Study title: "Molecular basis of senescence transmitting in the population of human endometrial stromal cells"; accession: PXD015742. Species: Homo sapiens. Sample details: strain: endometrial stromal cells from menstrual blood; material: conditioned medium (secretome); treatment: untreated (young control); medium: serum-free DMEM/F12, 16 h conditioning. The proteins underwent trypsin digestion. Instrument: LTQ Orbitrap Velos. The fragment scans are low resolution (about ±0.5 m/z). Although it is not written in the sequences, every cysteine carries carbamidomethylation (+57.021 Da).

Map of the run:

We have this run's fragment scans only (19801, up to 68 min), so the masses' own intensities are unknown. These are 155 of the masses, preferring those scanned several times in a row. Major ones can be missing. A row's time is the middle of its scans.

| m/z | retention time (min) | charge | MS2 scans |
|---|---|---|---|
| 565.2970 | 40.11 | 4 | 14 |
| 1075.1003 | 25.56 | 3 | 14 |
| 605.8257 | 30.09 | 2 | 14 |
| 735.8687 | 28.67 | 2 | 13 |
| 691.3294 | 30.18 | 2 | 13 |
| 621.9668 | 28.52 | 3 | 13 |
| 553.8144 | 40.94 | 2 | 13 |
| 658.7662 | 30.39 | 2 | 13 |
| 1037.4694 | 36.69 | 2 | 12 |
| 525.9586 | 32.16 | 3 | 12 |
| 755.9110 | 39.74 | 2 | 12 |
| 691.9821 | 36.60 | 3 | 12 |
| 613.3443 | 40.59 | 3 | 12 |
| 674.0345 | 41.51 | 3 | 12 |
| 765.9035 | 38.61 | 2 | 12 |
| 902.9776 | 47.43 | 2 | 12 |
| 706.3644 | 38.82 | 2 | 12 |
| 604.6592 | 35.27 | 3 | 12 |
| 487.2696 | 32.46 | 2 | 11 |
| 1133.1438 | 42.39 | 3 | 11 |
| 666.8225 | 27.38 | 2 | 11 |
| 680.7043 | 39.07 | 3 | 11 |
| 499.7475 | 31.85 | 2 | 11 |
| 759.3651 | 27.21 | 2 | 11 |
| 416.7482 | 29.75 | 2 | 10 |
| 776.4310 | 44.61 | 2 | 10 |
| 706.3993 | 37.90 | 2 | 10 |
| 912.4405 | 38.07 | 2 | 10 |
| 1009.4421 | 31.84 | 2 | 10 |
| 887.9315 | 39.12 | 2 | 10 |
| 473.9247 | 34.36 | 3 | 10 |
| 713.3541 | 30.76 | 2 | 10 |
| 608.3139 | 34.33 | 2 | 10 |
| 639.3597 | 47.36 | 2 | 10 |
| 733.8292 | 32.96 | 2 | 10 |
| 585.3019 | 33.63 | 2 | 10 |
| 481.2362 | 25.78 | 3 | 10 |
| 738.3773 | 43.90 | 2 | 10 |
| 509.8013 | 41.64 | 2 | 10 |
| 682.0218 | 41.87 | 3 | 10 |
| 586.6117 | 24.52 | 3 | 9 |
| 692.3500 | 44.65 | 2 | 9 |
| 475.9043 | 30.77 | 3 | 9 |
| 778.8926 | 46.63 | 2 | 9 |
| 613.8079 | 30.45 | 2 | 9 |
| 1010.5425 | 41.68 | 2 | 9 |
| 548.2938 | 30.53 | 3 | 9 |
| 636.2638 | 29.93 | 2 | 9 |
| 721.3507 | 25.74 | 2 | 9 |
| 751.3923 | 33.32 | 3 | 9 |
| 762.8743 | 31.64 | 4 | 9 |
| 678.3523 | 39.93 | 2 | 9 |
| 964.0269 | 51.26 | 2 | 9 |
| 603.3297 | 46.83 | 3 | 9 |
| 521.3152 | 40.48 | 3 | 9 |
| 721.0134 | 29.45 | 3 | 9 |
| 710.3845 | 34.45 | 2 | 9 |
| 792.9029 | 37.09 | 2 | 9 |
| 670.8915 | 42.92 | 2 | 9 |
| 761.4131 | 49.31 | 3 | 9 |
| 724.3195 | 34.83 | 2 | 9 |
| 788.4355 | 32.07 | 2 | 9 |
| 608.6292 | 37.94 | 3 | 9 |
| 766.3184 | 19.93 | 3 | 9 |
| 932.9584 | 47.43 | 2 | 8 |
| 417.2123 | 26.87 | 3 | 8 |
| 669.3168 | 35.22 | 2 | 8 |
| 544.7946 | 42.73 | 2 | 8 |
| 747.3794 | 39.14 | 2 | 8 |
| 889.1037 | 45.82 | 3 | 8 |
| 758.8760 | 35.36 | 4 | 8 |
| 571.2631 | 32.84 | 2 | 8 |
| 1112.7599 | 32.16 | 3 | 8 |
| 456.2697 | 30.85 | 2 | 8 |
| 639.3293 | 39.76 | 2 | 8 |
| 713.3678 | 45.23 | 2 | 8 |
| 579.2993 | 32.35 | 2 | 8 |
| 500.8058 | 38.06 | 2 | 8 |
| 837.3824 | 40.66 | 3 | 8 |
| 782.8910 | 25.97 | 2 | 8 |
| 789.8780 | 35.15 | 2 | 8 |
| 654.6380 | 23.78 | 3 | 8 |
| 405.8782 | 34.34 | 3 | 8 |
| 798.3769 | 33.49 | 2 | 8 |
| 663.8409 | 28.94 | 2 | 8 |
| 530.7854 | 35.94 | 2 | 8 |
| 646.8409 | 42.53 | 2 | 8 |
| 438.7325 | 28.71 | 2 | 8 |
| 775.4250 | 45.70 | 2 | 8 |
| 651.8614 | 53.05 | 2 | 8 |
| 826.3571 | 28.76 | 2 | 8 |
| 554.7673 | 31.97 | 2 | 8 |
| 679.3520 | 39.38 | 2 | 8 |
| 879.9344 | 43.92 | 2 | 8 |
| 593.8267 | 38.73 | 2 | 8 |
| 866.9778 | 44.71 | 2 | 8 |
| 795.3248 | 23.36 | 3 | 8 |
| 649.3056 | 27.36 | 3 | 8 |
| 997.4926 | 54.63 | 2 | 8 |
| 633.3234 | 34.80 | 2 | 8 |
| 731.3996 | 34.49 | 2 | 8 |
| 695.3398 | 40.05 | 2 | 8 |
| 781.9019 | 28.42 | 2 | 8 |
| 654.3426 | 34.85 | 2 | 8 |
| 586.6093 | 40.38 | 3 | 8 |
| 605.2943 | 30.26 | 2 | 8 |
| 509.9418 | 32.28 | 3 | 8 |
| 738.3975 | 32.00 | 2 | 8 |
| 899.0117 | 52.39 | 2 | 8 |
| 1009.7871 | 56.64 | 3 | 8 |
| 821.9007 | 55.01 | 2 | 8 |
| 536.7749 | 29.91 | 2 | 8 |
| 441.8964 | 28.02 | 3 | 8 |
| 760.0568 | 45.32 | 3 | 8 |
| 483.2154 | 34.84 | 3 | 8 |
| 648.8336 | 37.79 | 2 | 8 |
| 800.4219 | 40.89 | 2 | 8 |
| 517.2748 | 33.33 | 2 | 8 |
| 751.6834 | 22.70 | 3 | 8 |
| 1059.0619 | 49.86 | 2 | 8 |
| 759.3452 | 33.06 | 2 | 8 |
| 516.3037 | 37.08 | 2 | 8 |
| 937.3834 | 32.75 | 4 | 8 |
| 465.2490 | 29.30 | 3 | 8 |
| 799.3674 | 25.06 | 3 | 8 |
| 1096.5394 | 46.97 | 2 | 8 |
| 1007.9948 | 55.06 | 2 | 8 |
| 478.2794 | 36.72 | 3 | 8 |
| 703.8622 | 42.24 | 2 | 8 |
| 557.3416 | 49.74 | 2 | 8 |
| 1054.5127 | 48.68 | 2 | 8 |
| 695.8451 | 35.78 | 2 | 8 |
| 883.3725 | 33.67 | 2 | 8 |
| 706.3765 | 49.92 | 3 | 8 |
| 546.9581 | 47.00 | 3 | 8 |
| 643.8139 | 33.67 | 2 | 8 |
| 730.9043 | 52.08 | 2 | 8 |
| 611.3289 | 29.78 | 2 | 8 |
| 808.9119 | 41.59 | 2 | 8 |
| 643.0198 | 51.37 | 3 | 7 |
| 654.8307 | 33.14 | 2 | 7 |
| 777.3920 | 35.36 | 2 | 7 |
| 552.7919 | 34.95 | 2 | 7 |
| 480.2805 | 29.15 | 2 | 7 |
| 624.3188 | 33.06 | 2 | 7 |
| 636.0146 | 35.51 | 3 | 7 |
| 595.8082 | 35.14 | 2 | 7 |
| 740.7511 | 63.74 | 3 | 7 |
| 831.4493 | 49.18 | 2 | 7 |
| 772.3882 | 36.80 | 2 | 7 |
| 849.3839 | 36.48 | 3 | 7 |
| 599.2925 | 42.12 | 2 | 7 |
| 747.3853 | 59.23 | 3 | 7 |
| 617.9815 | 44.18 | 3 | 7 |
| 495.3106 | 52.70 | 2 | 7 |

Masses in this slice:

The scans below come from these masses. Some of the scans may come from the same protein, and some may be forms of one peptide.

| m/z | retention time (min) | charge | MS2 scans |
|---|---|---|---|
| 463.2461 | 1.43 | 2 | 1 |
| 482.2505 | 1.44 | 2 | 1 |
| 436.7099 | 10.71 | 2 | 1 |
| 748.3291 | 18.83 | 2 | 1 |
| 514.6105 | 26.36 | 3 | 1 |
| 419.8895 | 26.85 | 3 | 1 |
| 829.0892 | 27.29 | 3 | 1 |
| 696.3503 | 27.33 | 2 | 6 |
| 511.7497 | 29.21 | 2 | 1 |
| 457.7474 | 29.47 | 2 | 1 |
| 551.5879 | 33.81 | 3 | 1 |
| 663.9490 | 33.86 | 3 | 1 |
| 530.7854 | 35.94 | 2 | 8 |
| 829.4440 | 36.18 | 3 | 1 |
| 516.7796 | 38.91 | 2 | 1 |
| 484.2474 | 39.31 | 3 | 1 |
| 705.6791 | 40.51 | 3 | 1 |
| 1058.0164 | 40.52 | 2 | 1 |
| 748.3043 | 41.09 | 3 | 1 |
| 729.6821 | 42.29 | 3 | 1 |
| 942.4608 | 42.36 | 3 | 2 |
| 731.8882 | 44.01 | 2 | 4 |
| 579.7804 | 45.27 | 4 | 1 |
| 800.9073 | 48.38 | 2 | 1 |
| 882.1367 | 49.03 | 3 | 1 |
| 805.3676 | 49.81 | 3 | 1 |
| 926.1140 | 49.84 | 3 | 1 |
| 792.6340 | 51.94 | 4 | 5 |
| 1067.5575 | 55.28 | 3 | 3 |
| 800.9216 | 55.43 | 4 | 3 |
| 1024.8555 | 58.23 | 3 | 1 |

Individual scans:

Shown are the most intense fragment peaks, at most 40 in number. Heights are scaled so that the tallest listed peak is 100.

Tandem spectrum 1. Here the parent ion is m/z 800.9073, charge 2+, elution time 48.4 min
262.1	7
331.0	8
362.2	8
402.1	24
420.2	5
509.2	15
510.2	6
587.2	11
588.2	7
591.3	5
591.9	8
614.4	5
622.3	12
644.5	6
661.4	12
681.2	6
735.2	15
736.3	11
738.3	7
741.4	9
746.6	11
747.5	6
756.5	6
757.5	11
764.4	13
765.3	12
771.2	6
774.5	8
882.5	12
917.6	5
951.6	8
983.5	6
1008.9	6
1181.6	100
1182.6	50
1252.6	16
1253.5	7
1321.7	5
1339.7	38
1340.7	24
Best hit: TCSAPTTFLLFSQK
Certainty: very high, 99%
Fragment annotation: b2+ at 262.1, b3-H2O+ at 331.0, y3+ at 362.2, b4-H2O+ at 402.1, b4+ at 420.2, y4+ at 509.2, y4+ isotope at 510.2, y10++ at 591.3, y5+ at 622.3, y12-H2O++ at 661.4, y6+ at 735.2, y13-H2O++ at 741.4, y7+ at 882.5, y8+ at 983.5, y10+ at 1181.6, y10+ isotope at 1182.6, y11+ at 1252.6, y11+ isotope at 1253.5, y12-H2O+ at 1321.7, y12+ at 1339.7, y12+ isotope at 1340.7

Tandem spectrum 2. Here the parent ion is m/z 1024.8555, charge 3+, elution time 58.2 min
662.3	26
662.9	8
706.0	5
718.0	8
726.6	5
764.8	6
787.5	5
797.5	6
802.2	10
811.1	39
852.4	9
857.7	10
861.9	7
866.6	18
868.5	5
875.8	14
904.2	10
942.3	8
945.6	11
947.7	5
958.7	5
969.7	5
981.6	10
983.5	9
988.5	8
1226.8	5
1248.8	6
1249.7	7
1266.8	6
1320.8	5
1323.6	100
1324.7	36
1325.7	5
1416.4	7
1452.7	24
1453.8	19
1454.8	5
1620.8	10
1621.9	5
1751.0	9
Best hit: LEPELHLISSFWPSLPSGVDAAYEVTSK
Certainty: high, 90%
Fragment annotation: y13++ at 662.3, y7+ at 797.5, y16++ at 811.1, b15-H2O++ at 866.6, y8+ at 868.5, b15++ at 875.8, y17++ at 904.2, b8+ at 945.6, b17-H2O++ at 958.7, y9+ at 983.5, y12+ at 1226.8, b11-H2O+ at 1248.8, b11-NH3+ at 1249.7, b11+ at 1266.8, y13+ at 1323.6, y13+ isotope at 1324.7, b12+ at 1452.7, b12+ isotope at 1453.8, y16+ at 1620.8, y16+ isotope at 1621.9

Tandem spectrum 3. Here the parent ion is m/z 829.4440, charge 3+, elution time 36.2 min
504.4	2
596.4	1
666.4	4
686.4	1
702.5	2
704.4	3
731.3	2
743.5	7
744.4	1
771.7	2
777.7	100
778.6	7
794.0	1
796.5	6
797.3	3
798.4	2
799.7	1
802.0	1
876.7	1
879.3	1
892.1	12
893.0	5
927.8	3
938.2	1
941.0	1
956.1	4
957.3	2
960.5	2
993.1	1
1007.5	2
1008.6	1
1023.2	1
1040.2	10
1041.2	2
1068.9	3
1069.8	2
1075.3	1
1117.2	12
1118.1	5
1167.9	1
Best hit: VGPPGPAGAPGPAGPLGEPGKEGPPGLR
Certainty: high, 90%
Fragment annotation: y10++ at 504.4, b9+ at 704.4, y26+++ at 777.7, y27+++ at 796.5, y19++ at 892.1, y20++ at 927.8, y21++ at 956.1, y10+ at 1007.5, y10+ isotope at 1008.6, y23++ at 1040.2, y24++ at 1068.9, y25++ at 1117.2

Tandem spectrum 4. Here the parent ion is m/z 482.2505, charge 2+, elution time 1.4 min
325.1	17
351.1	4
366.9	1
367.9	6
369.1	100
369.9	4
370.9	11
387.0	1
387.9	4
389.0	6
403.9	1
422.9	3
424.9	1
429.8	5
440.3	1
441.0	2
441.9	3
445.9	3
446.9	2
Best hit: no confident match

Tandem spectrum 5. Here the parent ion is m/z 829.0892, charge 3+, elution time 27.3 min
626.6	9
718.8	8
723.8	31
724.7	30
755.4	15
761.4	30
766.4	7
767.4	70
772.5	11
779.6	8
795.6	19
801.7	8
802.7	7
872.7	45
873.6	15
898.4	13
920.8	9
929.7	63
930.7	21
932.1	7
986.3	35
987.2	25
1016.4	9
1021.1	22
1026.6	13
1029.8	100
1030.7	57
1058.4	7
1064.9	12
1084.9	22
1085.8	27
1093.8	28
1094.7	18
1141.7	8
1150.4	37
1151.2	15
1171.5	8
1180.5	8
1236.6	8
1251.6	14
Best hit: SVLQSINPAEPHKECPNPKPDK
Certainty: high, 90%
Fragment annotation: y12++ at 723.8, y20+++ at 767.4, y13-H2O++ at 779.6, y7+ at 795.6, y15++ at 872.7, y16++ at 929.7, y17++ at 986.3, y18++ at 1029.8, y19++ at 1093.8, y20++ at 1150.4

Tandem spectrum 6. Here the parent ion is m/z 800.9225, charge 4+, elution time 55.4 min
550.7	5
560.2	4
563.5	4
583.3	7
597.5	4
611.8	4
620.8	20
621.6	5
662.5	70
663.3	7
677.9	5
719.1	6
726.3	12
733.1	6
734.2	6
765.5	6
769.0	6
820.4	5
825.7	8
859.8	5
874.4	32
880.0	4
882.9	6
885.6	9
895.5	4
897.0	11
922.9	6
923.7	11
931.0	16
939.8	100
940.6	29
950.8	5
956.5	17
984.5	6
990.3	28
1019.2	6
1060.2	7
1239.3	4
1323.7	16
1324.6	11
Against scan 2, the neutral mass is about 128.12 Da heavier. The peaks in common include that scan's y13+ and y13++. Shifted by that mass, divided by the ion's charge: scan 2's b15++ to 939.8 (b16++ here).
Best hit: KLEPELHLISSFWPSLPSGVDAAYEVTSK
Certainty: high, 90%
Fragment annotation: y5+ at 563.5, b5+ at 597.5, b16-H2O+++ at 620.8, y13++ at 662.5, y14++ at 719.1, y6+ at 726.3, b15++ at 882.9, b16-NH3++ or b16-H2O++ at 931.0, b16++ at 939.8, b26+++ at 956.5, b27+++ at 990.3, b19++ at 1060.2, y13+ at 1323.7, y13+ isotope at 1324.6

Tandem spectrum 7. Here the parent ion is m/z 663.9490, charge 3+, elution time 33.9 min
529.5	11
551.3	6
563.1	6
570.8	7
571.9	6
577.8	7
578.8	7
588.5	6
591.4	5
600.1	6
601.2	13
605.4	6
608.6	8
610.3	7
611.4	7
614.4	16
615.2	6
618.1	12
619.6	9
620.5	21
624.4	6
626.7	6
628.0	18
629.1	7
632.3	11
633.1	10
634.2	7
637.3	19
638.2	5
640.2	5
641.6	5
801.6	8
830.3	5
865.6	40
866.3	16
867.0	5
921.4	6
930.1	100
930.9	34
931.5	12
Best hit: VM(+15.99)HPETMNTSGHDFEEL
Certainty: moderate, 65%
Could also be: VMHPETM(+15.99)NTSGHDFEEL - very low, 20%
Too few site-determining ions to place the modification firmly.
Fragment annotation for the first candidate: b9++ at 529.5, b11++ at 601.2, b5+ at 610.3, b16+++ at 620.5, y11++ at 640.2, b15++ at 865.6, b16++ at 930.1

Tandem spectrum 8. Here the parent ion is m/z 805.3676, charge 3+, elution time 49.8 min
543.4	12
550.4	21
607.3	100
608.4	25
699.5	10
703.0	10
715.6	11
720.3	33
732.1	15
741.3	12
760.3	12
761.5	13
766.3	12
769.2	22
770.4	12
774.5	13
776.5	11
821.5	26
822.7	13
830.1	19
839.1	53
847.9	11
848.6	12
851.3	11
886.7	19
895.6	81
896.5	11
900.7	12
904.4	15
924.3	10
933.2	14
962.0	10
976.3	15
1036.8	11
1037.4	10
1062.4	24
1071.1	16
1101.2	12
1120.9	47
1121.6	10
Best hit: SWTATTYM(+15.99)EYETLTLGDM(+15.99)IR
Certainty: high, 90%
Fragment annotation: y4+ at 550.4, y5+ at 607.3, y5+ isotope at 608.4, y6+ at 720.3, b12-H2O++ at 732.1, y7+ at 821.5, y7+ isotope at 822.7, b14-H2O++ at 839.1, b14++ at 847.9, b15-H2O++ at 895.6, b15++ at 904.4, b16++ at 933.2, y18++ at 1071.1, b19++ at 1120.9

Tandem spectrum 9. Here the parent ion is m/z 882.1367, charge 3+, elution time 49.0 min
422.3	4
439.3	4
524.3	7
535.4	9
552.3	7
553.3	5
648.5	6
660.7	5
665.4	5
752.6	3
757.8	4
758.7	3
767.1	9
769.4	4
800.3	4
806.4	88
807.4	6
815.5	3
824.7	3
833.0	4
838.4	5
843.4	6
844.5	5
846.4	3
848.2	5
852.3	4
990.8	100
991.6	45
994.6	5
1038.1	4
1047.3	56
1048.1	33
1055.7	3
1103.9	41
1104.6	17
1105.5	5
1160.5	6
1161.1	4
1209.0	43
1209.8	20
Best hit: NNPLIIPVVHDLSQPFYHSQAVR
Certainty: high, 90%
Fragment annotation: b4+ at 439.3, b5-NH3+ at 535.4, b5+ at 552.3, b6-NH3+ at 648.5, b6+ at 665.4, y21+++ at 806.4, y17++ at 990.8, y18++ at 1047.3, y19++ at 1103.9, y20++ at 1160.5, y21++ at 1209.0

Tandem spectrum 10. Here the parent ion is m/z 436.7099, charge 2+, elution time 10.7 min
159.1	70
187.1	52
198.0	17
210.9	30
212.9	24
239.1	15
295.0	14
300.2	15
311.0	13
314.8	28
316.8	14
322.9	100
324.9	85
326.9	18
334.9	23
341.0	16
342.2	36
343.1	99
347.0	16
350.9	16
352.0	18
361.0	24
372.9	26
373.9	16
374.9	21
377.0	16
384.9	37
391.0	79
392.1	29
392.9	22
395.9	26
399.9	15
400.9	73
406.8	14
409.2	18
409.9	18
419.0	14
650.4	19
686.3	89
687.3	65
Best hit: GQEGDAAPK
Certainty: low, 50%
Could also be: SVSSSSYR - very low, 15%
The fragments do not clearly separate these candidates.
Fragment annotation for the first candidate: b3+ or y3+ at 314.8

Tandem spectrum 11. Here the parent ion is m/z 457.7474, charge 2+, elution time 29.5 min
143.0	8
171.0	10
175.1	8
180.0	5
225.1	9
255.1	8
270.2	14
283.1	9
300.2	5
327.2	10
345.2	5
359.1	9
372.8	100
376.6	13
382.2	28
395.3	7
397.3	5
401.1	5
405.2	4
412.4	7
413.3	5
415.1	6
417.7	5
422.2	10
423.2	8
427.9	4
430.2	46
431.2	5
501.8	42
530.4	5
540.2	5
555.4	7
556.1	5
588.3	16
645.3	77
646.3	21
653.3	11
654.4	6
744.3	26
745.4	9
Best hit: GIVGMPGQR
Certainty: very high, 99%
Fragment annotation: b2+ at 171.0, y1+ at 175.1, b3+ at 270.2, b4+ at 327.2, y7++ at 372.8, a5+ at 430.2, y5+ at 588.3, y6+ at 645.3, y6+ isotope at 646.3, y7+ at 744.3, y7+ isotope at 745.4

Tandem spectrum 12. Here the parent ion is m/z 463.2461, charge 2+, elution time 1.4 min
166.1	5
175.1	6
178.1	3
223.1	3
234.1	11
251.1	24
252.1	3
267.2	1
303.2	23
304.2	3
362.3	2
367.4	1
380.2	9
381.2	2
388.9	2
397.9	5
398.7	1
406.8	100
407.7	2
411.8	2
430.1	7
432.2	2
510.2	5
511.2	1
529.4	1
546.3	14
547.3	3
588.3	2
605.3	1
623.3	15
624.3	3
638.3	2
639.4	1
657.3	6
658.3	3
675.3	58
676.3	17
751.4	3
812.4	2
Best hit: IHENEKR
Certainty: very high, 99%
Fragment annotation: y1+ at 175.1, a2+ at 223.1, b2-NH3+ at 234.1, b2+ at 251.1, y2+ at 303.2, b3+ at 380.2, b3+ isotope at 381.2, y6++ at 406.8, y3+ at 432.2, y4+ at 546.3, y4+ isotope at 547.3, b5-H2O+ at 605.3, b5+ at 623.3, b5+ isotope at 624.3, y5-H2O+ at 657.3, y5+ at 675.3, y5+ isotope at 676.3, b6+ at 751.4

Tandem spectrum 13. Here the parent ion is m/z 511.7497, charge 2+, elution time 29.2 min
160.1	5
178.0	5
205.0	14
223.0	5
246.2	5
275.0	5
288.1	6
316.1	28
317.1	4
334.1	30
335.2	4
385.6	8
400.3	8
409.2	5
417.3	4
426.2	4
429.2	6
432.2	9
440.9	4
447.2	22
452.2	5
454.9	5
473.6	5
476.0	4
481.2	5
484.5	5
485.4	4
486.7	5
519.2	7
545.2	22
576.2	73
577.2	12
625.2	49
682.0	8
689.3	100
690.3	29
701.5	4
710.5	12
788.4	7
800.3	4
Best hit: MDSIGSSGLR
Certainty: very high, 99%
Fragment annotation: y2+ at 288.1, b3-H2O+ at 316.1, b3+ at 334.1, b4-H2O+ at 429.2, y4+ at 432.2, b4+ at 447.2, y5+ at 519.2, y6+ at 576.2, y6+ isotope at 577.2, y7+ at 689.3, y7+ isotope at 690.3

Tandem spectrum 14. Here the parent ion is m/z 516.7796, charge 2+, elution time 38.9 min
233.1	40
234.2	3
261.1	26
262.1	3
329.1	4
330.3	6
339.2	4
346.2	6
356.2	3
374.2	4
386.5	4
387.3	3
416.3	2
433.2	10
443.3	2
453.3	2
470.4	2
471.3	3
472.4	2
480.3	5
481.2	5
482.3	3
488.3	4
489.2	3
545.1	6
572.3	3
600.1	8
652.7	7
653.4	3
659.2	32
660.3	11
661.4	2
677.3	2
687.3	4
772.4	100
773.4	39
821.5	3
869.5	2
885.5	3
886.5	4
Best hit: EMLERLNK
Certainty: high, 95%
Fragment annotation: a2+ at 233.1, b2+ or y2+ at 261.1, a3+ at 346.2, b5+ or y5+ at 659.2, y6+ or b6+ at 772.4, b7-NH3+ at 869.5, y7-H2O+ at 885.5

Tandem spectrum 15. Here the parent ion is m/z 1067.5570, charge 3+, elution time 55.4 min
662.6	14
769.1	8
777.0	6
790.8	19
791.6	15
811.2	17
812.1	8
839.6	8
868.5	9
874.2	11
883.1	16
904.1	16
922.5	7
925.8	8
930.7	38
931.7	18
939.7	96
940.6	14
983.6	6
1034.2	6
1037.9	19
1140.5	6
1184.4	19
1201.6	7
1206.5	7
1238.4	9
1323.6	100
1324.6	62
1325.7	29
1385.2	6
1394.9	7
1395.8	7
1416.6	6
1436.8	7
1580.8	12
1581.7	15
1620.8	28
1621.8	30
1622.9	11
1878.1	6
The same neutral mass as scan 6, in a different charge state and at about the same time. Shared peaks include that scan's b15++, b16++, y13+ and y13++.
Best hit: KLEPELHLISSFWPSLPSGVDAAYEVTSK
Certainty: high, 90%
Fragment annotation: y13++ at 662.6, b13++ at 790.8, y16++ at 811.2, b14++ at 839.6, y8+ at 868.5, b15-H2O++ or b24-H2O+++ at 874.2, b15++ at 883.1, y17++ at 904.1, b16-H2O++ at 930.7, b16++ at 939.7, y9+ at 983.6, b23++ at 1238.4, y13+ at 1323.6, y13+ isotope at 1324.6, b12+ at 1394.9, b12+ isotope at 1395.8, y14+ at 1436.8, b13+ at 1580.8, y16+ at 1620.8, y16+ isotope at 1621.8, b16+ at 1878.1

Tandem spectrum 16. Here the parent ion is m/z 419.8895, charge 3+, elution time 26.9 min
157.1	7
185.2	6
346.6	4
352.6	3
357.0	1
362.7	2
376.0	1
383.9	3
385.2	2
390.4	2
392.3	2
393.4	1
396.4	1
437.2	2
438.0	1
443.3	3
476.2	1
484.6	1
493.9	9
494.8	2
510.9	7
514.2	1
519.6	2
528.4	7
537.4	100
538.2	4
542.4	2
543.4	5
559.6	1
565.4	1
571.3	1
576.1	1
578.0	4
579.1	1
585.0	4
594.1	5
Best hit: ALSTGEKGFGYK
Certainty: high, 90%
Could also be: AIQCELSALPR - very low, 5%
The fragments do not clearly separate these candidates.
Fragment annotation for the first candidate: a2+ at 157.1, b2+ at 185.2, y8++ at 443.3, y9++ at 493.9, y10++ at 537.4, y11++ at 594.1

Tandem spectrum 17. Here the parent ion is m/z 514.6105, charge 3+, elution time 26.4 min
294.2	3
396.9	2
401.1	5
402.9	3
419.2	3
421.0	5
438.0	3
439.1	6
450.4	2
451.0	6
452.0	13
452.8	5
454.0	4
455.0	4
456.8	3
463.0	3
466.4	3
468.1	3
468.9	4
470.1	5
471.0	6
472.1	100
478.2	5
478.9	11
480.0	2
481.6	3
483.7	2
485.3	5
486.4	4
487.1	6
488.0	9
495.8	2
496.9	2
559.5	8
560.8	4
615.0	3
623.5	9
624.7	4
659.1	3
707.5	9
Best hit: AGPAQTLIRPQDM(+15.99)K
Certainty: very high, 99%
Fragment annotation: y2+ at 294.2, y7++ at 452.0, y12+++ at 472.1, y10++ at 623.5, y12++ at 707.5

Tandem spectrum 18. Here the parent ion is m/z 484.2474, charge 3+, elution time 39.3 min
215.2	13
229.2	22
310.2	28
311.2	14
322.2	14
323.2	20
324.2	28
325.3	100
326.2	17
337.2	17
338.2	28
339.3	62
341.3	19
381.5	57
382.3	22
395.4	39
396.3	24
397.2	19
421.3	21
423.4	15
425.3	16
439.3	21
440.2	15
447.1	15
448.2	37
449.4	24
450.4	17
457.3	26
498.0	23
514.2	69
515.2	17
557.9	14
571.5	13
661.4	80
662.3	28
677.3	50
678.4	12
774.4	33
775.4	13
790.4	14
Best hit: RYHGYIFGFYK
Certainty: very high, 99%
Fragment annotation: b3++ or y3++ at 229.2, y2+ at 310.2, b5++ at 339.3, b9+++ at 381.5, b3-H2O+ or y3-H2O+ at 439.3, y3+ or b3+ at 457.3, y8++ or b8++ at 498.0, y4+ or b4+ at 514.2, b9++ at 571.5, y5+ at 661.4, y5+ isotope at 662.3, b5+ at 677.3, b5+ isotope at 678.4, y6+ at 774.4, y6+ isotope at 775.4, b6+ at 790.4

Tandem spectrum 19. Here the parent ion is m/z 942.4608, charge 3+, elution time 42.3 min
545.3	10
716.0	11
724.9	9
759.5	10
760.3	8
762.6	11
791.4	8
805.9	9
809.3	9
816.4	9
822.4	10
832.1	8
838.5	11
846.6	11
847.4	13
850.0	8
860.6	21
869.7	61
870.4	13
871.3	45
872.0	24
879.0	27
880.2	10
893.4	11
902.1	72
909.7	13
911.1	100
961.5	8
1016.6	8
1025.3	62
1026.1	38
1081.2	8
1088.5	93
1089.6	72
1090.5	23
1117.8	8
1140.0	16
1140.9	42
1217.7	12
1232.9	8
Best hit: VDFGQTEPHTVLFHEPGSSSVWVGGR
Certainty: high, 90%
Fragment annotation: y23+++ at 822.4, b23+++ at 846.6, y8+ at 847.4, b15-H2O++ at 860.6, b15++ at 869.7, y24+++ at 871.3, y19++ at 1025.3, y11+ at 1088.5, b21-H2O++ at 1117.8, y21++ at 1140.0, y12+ at 1217.7, y23++ at 1232.9

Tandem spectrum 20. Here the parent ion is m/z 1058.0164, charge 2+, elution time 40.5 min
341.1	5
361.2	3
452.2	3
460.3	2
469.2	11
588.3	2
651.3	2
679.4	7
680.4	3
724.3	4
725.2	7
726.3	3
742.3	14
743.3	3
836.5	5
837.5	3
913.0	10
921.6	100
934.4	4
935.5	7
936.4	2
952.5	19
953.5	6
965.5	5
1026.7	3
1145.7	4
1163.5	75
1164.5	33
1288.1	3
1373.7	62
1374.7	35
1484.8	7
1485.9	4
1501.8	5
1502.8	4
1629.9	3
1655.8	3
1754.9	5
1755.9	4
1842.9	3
Best hit: CLPDQQPIPTETFQVADR
Certainty: very high, 99%
Fragment annotation: y3+ at 361.2, y4+ at 460.3, b4-NH3+ at 469.2, y5+ at 588.3, b6-H2O+ at 724.3, b6-NH3+ at 725.2, b6-NH3+ isotope at 726.3, b6+ at 742.3, b6+ isotope at 743.3, y7+ at 836.5, y7+ isotope at 837.5, y16++ at 921.6, b8-H2O+ at 934.4, b8-NH3+ at 935.5, b8-NH3+ isotope at 936.4, b8+ at 952.5, b8+ isotope at 953.5, y8+ at 965.5, y10-H2O+ at 1145.7, y10+ at 1163.5, y10+ isotope at 1164.5, y12+ at 1373.7, y12+ isotope at 1374.7, y13-NH3+ at 1484.8, y13-NH3+ isotope at 1485.9, y13+ at 1501.8, y13+ isotope at 1502.8, y14+ at 1629.9, b14+ at 1655.8, b15+ at 1754.9, b15+ isotope at 1755.9

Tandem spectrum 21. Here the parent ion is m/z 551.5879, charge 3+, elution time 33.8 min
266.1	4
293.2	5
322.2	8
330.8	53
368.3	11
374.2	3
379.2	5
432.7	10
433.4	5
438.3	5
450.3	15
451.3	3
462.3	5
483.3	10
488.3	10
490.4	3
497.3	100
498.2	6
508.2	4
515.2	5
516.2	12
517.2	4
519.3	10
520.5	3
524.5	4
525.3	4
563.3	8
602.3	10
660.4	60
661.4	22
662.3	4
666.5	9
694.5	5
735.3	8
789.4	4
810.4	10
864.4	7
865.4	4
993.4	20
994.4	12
Best hit: GDLTCLEERCPFR
Certainty: moderate, 75%
Fragment annotation: y2+ at 322.2, b6++ at 330.8, y5++ at 368.3, y6++ at 432.7, y7-H2O++ or y11-H2O+++ at 488.3, y7++ at 497.3, a5+ at 519.3, b6+ at 660.4, b6+ isotope at 661.4, b11++ at 666.5, y5+ at 735.3, y6+ at 864.4, y6+ isotope at 865.4, y7+ at 993.4, y7+ isotope at 994.4

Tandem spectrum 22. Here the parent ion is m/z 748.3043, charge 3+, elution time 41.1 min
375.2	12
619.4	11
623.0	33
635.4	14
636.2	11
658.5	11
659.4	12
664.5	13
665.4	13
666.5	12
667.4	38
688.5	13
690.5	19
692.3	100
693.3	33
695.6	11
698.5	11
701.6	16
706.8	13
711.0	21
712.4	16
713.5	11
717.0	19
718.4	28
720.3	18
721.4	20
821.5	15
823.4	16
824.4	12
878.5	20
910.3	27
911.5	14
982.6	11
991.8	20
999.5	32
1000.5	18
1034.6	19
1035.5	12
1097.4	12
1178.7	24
Best hit: NQASCGSCYSFASMGM(+15.99)LEAR
Certainty: moderate, 70%
Could also be: NQASCGSCYSFASM(+15.99)GMLEAR - very low, 15%
Too few site-determining ions to place the modification firmly.
Fragment annotation for the first candidate: y3+ at 375.2, b11-H2O++ at 623.0, y5+ at 635.4, b12++ at 667.4, y6+ at 692.3, y6+ isotope at 693.3, b13++ at 711.0, y7+ at 823.4, b16++ at 878.5, y8+ at 910.3, y8+ isotope at 911.5, b18++ at 999.5, b10-H2O+ at 1097.4

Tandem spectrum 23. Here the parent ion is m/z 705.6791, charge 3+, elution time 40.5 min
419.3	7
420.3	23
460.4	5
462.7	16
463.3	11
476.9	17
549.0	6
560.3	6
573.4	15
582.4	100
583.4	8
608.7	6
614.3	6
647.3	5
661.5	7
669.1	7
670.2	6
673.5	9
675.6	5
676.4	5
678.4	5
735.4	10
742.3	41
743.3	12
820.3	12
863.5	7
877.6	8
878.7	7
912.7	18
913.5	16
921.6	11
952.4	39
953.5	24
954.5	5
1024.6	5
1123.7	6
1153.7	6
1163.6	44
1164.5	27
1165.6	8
Same neutral mass as scan 20, in a different charge state and at about the same time. The peaks in common include that scan's b6+, b8+, y4+, y10+ and y16++.
Best hit: CLPDQQPIPTETFQVADR
Certainty: high, 90%
Fragment annotation: b7++ at 420.3, y4+ at 460.4, b8++ at 476.9, y10-H2O++ at 573.4, y10++ at 582.4, b5+ at 614.3, y12-H2O++ at 678.4, y6+ at 735.4, b6+ at 742.3, b6+ isotope at 743.3, y16-H2O++ at 912.7, y16++ at 921.6, b8+ at 952.4, b8+ isotope at 953.5, y10+ at 1163.6, y10+ isotope at 1164.5

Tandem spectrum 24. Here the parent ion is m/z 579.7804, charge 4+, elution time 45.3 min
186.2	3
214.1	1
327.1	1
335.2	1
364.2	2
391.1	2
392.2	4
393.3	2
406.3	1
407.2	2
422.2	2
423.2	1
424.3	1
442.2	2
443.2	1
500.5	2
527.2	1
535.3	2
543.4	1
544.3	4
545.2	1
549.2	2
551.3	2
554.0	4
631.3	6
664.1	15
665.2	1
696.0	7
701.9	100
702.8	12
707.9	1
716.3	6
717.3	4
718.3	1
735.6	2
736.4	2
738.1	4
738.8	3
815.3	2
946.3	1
Best hit: DLEAAGAERSPCPEAAAPPPGPR
Certainty: low, 60%
Fragment annotation: y14++ at 701.9, y9-H2O+ at 815.3

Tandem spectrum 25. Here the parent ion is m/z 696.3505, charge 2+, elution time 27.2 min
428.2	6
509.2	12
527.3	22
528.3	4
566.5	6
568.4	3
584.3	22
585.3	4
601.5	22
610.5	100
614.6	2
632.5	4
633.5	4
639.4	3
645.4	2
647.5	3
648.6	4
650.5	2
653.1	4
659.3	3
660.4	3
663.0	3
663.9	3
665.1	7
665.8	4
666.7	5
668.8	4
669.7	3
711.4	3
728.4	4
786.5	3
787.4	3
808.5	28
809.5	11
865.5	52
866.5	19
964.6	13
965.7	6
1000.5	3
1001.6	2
Best hit: GDPGTVGPPGPVGER
Certainty: high, 90%
Fragment annotation: b5+ at 428.2, b6-H2O+ at 509.2, b6+ at 527.3, b6+ isotope at 528.3, b7+ at 584.3, b7+ isotope at 585.3, y13-H2O++ at 601.5, y13++ at 610.5, y7+ at 711.4, y8+ at 808.5, y8+ isotope at 809.5, y9+ at 865.5, y9+ isotope at 866.5, y10+ at 964.6, y10+ isotope at 965.7

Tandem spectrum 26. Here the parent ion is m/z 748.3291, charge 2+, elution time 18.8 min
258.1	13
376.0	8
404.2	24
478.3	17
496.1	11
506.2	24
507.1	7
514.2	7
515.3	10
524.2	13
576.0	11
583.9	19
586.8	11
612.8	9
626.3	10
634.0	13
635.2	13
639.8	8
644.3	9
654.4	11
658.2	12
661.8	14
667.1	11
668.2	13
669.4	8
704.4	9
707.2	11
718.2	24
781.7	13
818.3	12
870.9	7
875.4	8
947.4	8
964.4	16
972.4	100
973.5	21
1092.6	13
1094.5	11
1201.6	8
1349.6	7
Best hit: EAEGHPDVEQPCK
Certainty: very high, 99%
Fragment annotation: y3+ at 404.2, a5+ at 496.1, b5-H2O+ at 506.2, b5-H2O+ isotope at 507.1, y4-H2O+ at 514.2, y4-NH3+ at 515.3, b5+ at 524.2, y10++ at 583.9, y5-NH3+ at 644.3, b7-H2O+ at 718.2, y7+ at 875.4, b9+ at 964.4, y8+ at 972.4, y8+ isotope at 973.5, b10+ or y9-NH3+ at 1092.6

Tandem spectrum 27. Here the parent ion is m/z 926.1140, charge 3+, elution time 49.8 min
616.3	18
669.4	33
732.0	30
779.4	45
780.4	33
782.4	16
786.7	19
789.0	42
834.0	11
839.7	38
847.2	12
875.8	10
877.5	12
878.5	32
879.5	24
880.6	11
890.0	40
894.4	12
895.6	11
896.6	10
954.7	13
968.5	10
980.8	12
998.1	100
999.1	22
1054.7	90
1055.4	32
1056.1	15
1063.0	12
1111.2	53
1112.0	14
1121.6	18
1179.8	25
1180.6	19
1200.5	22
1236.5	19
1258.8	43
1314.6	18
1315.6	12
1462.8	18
Best hit: FISAHLISESDNPEDDKVYFFFR
Certainty: very high, 99%
Fragment annotation: y4+ at 616.3, b6+ at 669.4, y11++ at 732.0, y5+ at 779.4, b7+ at 782.4, y19+++ at 786.7, y12++ at 789.0, y21+++ at 839.7, y6+ at 878.5, y14++ at 890.0, y15++ at 954.7, y16++ at 998.1, y17++ at 1054.7, y18++ at 1111.2, y8+ at 1121.6, y19++ at 1179.8, b11+ at 1200.5, y9+ at 1236.5, y21++ at 1258.8, b12+ at 1314.6, b12+ isotope at 1315.6, y11+ at 1462.8

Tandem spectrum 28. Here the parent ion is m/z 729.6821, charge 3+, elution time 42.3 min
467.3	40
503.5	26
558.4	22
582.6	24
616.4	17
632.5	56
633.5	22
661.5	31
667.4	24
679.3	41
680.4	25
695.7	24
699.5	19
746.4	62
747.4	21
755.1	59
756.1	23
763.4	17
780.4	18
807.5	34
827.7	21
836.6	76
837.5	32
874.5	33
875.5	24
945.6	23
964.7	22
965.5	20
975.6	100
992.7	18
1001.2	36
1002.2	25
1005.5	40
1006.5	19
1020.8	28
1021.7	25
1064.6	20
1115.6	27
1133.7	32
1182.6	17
Best hit: GESELYTSDTVMQNPQFIK
Certainty: high, 90%
Fragment annotation: y8++ at 503.5, y5+ at 632.5, y5+ isotope at 633.5, b6+ at 679.3, y6+ at 746.4, y6+ isotope at 747.4, y13++ at 755.1, b7+ at 780.4, y14++ at 836.6, y7+ at 874.5, y7+ isotope at 875.5, b17++ at 964.7, y17++ at 1001.2, y8+ at 1005.5, y8+ isotope at 1006.5, b18++ at 1020.8, b11+ at 1182.6

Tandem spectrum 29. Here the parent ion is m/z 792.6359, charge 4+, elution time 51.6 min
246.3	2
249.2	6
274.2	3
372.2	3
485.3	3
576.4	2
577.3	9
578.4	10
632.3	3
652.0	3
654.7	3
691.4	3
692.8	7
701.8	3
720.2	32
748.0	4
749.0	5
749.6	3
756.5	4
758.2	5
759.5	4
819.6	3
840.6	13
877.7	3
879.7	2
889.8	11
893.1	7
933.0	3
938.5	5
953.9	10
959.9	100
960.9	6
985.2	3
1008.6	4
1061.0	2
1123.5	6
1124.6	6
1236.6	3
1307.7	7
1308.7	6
Best hit: VM(+15.99)TRSYGATATSPGERFTDSQFLVLM(+15.99)NR
Certainty: low, 50%
Fragment annotation: b11++ at 578.4, y9+ at 1123.5

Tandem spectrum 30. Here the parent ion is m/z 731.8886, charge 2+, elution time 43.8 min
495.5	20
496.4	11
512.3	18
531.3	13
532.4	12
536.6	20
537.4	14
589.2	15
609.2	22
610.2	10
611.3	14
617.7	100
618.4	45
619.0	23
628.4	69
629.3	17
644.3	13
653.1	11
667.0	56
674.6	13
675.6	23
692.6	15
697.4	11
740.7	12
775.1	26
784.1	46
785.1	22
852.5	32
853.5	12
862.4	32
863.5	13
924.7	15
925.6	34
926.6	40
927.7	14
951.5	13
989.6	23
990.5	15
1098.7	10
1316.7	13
Best hit: LDGSTHLNIFFAK
Certainty: very high, 99%
Fragment annotation: y4+ at 512.3, b6+ at 611.3, y11++ at 617.7, y12++ at 675.6, y7+ at 852.5, y7+ isotope at 853.5, b9+ at 951.5, y8+ at 989.6, y8+ isotope at 990.5, b10+ at 1098.7, b12+ at 1316.7

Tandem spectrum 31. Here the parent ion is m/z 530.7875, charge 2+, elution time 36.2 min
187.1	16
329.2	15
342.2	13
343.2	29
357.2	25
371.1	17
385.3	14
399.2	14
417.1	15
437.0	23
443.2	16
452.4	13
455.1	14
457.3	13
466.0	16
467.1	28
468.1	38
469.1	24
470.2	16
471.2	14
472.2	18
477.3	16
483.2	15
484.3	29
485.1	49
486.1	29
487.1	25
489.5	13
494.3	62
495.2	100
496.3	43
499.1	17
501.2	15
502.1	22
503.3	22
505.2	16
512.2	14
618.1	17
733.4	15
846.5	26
Best hit: TIPSPYPASK
Certainty: low, 40%
Could also be: TLLDIDNTR - very low, 25%
The fragments do not clearly separate these candidates.
Fragment annotation for the first candidate: a2+ at 187.1, a4+ at 371.1, y4-NH3+ at 385.3, b4+ at 399.2, y8+ at 846.5

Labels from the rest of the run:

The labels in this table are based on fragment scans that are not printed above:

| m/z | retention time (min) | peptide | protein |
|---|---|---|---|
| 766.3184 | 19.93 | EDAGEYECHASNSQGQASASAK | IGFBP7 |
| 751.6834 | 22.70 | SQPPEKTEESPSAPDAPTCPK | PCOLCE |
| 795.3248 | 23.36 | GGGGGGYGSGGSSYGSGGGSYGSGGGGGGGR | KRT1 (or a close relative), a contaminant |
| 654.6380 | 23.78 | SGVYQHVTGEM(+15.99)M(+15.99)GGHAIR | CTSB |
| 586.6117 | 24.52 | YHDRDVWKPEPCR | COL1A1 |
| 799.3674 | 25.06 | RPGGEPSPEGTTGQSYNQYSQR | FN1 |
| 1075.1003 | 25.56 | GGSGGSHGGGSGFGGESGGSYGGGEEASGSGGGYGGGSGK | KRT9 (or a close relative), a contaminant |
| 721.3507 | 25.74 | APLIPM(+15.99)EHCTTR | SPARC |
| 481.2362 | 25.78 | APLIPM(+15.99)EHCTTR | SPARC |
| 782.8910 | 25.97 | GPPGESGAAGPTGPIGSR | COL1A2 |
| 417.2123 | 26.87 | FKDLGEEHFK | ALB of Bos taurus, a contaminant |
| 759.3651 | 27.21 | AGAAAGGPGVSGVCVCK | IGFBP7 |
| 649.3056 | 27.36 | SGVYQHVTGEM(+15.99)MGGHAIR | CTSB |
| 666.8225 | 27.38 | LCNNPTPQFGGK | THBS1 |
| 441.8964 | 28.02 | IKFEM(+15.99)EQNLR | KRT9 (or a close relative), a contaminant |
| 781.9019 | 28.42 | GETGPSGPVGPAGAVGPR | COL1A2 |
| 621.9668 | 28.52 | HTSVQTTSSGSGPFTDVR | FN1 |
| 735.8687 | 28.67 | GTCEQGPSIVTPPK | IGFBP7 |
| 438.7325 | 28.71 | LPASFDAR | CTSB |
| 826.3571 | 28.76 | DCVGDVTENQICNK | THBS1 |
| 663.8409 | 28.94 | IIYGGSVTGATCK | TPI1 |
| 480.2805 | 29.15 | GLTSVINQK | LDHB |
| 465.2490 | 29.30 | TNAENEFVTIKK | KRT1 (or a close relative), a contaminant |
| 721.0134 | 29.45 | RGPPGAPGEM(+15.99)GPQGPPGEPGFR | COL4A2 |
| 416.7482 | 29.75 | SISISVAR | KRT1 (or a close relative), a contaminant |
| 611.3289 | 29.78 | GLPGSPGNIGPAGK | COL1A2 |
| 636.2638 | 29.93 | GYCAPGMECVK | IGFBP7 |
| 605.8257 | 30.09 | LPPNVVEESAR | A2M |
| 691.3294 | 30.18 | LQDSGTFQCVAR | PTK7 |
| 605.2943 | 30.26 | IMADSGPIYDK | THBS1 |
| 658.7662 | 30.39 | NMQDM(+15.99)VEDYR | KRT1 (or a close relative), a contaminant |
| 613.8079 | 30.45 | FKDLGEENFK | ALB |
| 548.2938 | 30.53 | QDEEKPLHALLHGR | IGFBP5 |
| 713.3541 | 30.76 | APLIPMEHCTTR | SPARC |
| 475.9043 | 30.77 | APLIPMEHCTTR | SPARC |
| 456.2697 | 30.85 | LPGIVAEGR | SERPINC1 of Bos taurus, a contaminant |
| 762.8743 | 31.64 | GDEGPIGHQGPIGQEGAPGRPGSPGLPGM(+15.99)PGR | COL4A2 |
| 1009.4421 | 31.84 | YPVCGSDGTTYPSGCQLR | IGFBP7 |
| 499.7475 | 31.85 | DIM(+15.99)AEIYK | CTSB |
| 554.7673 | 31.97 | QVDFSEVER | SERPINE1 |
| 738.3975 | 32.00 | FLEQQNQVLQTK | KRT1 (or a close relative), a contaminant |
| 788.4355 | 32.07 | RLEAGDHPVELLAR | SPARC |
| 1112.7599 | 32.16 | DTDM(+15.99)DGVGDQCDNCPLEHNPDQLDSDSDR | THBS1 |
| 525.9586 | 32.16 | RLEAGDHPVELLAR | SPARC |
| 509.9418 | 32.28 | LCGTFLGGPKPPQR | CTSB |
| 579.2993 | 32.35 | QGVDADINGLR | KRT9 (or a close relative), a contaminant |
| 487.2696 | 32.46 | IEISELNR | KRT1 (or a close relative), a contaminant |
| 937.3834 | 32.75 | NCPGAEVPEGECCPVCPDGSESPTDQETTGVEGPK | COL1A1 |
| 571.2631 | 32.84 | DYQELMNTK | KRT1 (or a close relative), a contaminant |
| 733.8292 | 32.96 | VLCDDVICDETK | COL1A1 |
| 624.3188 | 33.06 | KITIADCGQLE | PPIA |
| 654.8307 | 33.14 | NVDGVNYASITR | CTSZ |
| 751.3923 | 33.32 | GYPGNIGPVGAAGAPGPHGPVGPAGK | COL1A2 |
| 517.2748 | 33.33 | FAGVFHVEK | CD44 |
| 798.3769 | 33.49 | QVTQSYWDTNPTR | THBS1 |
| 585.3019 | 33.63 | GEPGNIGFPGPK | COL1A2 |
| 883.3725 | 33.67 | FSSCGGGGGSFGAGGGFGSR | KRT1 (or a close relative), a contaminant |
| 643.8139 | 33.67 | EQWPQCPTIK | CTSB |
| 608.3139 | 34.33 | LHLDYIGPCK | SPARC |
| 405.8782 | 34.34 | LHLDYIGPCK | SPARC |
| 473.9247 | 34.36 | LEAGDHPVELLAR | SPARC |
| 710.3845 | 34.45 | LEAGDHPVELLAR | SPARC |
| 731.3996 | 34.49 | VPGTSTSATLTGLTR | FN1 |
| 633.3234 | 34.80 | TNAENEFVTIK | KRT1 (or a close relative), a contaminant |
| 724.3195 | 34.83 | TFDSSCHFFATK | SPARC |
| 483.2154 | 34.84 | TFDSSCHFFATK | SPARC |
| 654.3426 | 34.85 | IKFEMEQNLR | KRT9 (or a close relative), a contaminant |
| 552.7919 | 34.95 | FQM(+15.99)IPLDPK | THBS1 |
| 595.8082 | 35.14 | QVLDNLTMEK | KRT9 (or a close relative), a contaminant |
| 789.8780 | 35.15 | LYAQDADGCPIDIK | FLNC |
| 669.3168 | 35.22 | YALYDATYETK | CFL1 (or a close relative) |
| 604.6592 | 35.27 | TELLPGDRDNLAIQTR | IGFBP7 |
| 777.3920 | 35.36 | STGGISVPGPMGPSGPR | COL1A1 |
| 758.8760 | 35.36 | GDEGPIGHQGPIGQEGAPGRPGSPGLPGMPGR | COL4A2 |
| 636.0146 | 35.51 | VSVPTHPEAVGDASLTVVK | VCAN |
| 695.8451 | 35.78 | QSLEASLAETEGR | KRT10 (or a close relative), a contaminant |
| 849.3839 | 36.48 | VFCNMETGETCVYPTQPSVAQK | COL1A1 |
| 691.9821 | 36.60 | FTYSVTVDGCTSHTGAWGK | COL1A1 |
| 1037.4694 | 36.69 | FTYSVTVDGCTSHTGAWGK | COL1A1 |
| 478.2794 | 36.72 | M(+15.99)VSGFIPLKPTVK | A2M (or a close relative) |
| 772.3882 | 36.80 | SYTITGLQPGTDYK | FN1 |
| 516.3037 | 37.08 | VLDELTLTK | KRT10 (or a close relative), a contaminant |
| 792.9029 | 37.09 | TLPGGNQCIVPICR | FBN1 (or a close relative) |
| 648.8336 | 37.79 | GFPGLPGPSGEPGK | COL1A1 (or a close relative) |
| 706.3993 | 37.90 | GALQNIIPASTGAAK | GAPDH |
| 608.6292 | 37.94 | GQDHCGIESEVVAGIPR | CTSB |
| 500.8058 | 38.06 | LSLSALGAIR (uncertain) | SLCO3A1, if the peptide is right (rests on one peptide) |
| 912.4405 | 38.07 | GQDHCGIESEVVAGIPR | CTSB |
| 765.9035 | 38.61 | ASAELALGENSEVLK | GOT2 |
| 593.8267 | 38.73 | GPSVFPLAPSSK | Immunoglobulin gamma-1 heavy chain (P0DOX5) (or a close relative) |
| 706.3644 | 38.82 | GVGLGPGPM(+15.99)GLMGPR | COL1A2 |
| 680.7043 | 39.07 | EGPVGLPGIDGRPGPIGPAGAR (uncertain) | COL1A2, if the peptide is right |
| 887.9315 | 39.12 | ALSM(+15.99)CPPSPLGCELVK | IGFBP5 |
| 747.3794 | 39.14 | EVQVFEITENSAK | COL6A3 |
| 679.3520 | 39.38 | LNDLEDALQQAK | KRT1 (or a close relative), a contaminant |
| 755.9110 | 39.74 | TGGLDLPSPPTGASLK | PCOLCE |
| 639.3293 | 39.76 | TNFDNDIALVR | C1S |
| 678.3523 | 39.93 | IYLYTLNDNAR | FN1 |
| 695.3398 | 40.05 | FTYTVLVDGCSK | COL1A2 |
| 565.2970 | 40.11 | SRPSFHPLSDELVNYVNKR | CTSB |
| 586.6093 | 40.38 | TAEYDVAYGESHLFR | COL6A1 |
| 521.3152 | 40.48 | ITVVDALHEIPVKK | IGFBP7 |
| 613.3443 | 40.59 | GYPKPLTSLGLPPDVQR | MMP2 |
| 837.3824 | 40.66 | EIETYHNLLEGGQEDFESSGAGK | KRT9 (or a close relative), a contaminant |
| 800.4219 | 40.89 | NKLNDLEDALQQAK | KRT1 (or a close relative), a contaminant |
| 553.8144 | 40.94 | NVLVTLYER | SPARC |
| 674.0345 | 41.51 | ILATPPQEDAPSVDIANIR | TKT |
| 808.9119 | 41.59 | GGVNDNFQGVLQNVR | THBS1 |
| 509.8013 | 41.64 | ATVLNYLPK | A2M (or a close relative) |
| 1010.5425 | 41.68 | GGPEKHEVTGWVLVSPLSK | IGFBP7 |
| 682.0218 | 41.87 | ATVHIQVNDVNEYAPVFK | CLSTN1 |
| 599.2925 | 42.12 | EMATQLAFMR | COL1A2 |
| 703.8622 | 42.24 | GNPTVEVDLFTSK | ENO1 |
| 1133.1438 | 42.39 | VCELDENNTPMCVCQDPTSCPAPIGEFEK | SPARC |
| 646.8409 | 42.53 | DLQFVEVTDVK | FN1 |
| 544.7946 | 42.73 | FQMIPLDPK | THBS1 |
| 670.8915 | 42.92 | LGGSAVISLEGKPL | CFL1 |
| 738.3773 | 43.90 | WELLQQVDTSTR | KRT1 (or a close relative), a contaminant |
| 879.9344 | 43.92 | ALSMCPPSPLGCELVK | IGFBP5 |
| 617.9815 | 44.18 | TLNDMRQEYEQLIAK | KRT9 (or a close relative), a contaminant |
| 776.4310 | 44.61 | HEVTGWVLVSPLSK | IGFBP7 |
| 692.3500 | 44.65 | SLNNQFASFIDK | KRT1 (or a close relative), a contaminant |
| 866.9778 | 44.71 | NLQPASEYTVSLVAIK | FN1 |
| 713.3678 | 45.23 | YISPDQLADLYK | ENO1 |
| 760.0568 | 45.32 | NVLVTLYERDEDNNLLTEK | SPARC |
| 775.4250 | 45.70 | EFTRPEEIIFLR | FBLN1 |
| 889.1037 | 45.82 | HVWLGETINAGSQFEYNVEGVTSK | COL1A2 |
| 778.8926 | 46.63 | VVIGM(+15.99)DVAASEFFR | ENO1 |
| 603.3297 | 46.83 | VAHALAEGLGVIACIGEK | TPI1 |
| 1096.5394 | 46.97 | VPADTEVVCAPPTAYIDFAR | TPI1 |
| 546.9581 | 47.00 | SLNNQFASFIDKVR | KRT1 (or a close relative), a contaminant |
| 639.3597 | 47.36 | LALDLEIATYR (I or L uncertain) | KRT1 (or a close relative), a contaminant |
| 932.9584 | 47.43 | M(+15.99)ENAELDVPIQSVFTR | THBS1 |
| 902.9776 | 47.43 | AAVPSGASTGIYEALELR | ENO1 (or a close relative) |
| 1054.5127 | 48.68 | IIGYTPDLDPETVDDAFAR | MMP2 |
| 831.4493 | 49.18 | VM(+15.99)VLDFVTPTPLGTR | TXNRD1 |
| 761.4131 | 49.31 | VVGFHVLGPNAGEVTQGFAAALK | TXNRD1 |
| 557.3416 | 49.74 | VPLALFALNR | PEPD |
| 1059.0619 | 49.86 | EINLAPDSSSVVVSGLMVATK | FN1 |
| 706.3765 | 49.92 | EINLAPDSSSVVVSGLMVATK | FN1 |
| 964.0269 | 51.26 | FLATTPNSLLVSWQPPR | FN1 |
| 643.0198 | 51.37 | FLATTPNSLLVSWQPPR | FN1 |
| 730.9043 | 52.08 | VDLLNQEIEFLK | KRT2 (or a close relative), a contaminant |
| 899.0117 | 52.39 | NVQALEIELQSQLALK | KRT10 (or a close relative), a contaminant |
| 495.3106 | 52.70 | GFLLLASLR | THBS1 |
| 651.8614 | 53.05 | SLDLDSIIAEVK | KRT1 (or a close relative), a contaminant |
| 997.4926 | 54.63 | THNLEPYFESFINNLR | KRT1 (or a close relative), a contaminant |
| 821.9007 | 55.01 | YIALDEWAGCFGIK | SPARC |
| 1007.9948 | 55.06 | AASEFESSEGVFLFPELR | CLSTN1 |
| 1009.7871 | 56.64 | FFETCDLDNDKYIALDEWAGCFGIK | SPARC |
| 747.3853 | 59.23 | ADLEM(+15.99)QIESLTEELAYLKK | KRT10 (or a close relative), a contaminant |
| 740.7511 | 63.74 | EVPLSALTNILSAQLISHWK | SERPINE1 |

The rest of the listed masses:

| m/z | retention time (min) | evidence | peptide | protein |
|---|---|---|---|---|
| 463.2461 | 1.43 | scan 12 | IHENEKR | SPARC |
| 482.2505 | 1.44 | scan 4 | not assigned | - |
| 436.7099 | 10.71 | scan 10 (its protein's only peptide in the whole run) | GQEGDAAPK (uncertain) | PRX, if the peptide is right (rests on one peptide) |
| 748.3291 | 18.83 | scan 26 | EAEGHPDVEQPCK | PAPPA |
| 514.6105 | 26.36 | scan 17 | AGPAQTLIRPQDM(+15.99)K | ADM |
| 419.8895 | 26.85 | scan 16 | ALSTGEKGFGYK | PPIA |
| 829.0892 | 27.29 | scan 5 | SVLQSINPAEPHKECPNPKPDK | SEMA7A |
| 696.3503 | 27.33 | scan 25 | GDPGTVGPPGPVGER | COL5A2 |
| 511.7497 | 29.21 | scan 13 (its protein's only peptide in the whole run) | MDSIGSSGLR | HK3 (rests on one peptide) |
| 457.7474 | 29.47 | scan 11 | GIVGMPGQR | COL5A2 |
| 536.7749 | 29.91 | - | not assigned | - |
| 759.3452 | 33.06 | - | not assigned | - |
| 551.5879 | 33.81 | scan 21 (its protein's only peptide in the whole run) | GDLTCLEERCPFR (uncertain) | ABCG4, if the peptide is right (rests on one peptide) |
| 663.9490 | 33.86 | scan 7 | VM(+15.99)HPETMNTSGHDFEEL (site uncertain) | SERPINI1 |
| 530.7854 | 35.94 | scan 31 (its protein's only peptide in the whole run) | TIPSPYPASK (only a guess) | DCAF4, if the peptide is right (rests on one peptide) |
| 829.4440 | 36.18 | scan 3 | VGPPGPAGAPGPAGPLGEPGKEGPPGLR | COL5A2 |
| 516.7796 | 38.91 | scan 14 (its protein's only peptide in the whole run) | EMLERLNK | BFSP1 (rests on one peptide) |
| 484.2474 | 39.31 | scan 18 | RYHGYIFGFYK | HEXB |
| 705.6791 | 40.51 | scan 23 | CLPDQQPIPTETFQVADR | SEMA7A |
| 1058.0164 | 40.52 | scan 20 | CLPDQQPIPTETFQVADR | SEMA7A |
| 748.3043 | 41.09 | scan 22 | NQASCGSCYSFASMGM(+15.99)LEAR (site uncertain) | CTSC |
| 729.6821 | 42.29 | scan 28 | GESELYTSDTVMQNPQFIK | SEMA7A |
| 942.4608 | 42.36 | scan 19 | VDFGQTEPHTVLFHEPGSSSVWVGGR | SEMA7A |
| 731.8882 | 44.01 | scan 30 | LDGSTHLNIFFAK | PAPPA |
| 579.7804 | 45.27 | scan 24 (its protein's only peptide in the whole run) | DLEAAGAERSPCPEAAAPPPGPR (uncertain) | GPRIN1, if the peptide is right (rests on one peptide) |
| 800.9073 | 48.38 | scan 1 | TCSAPTTFLLFSQK | LRP6 |
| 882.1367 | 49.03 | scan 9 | NNPLIIPVVHDLSQPFYHSQAVR | PAPPA |
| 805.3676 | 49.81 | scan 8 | SWTATTYM(+15.99)EYETLTLGDM(+15.99)IR | CTSC |
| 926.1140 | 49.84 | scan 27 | FISAHLISESDNPEDDKVYFFFR | SEMA3A |
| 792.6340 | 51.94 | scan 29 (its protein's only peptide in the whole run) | VM(+15.99)TRSYGATATSPGERFTDSQFLVLM(+15.99)NR (only a guess) | SLC35B2, if the peptide is right (rests on one peptide) |
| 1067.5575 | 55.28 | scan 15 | KLEPELHLISSFWPSLPSGVDAAYEVTSK | MMP3 |
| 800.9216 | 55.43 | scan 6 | KLEPELHLISSFWPSLPSGVDAAYEVTSK | MMP3 |
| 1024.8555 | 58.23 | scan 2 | LEPELHLISSFWPSLPSGVDAAYEVTSK | MMP3 |

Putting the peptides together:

- Scans 2, 6 and 15: 2 peptides of Stromelysin-1 (MMP3, P08254). These scans cover residues 321-349 of its 477 residues.
- Scans 3, 11 and 25: 3 peptides of Collagen alpha-2(V) chain (COL5A2, P05997). These scans cover residues 507-521, 917-944 and 993-1001 of its 1499 residues.
- Scans 5, 19, 20, 23 and 28: 4 peptides of Semaphorin-7A (SEMA7A, O75326). These scans cover residues 67-92, 208-226, 366-383 and 527-548 of its 666 residues.
- Scans 8 and 22: 2 peptides of Dipeptidyl peptidase 1 (CTSC, P53634). These scans cover residues 184-203 and 251-270 of its 463 residues.
- Scans 9, 26 and 30: 3 peptides of Pappalysin-1 (PAPPA, Q13219). These scans cover residues 507-519, 742-754 and 1141-1163 of its 1627 residues.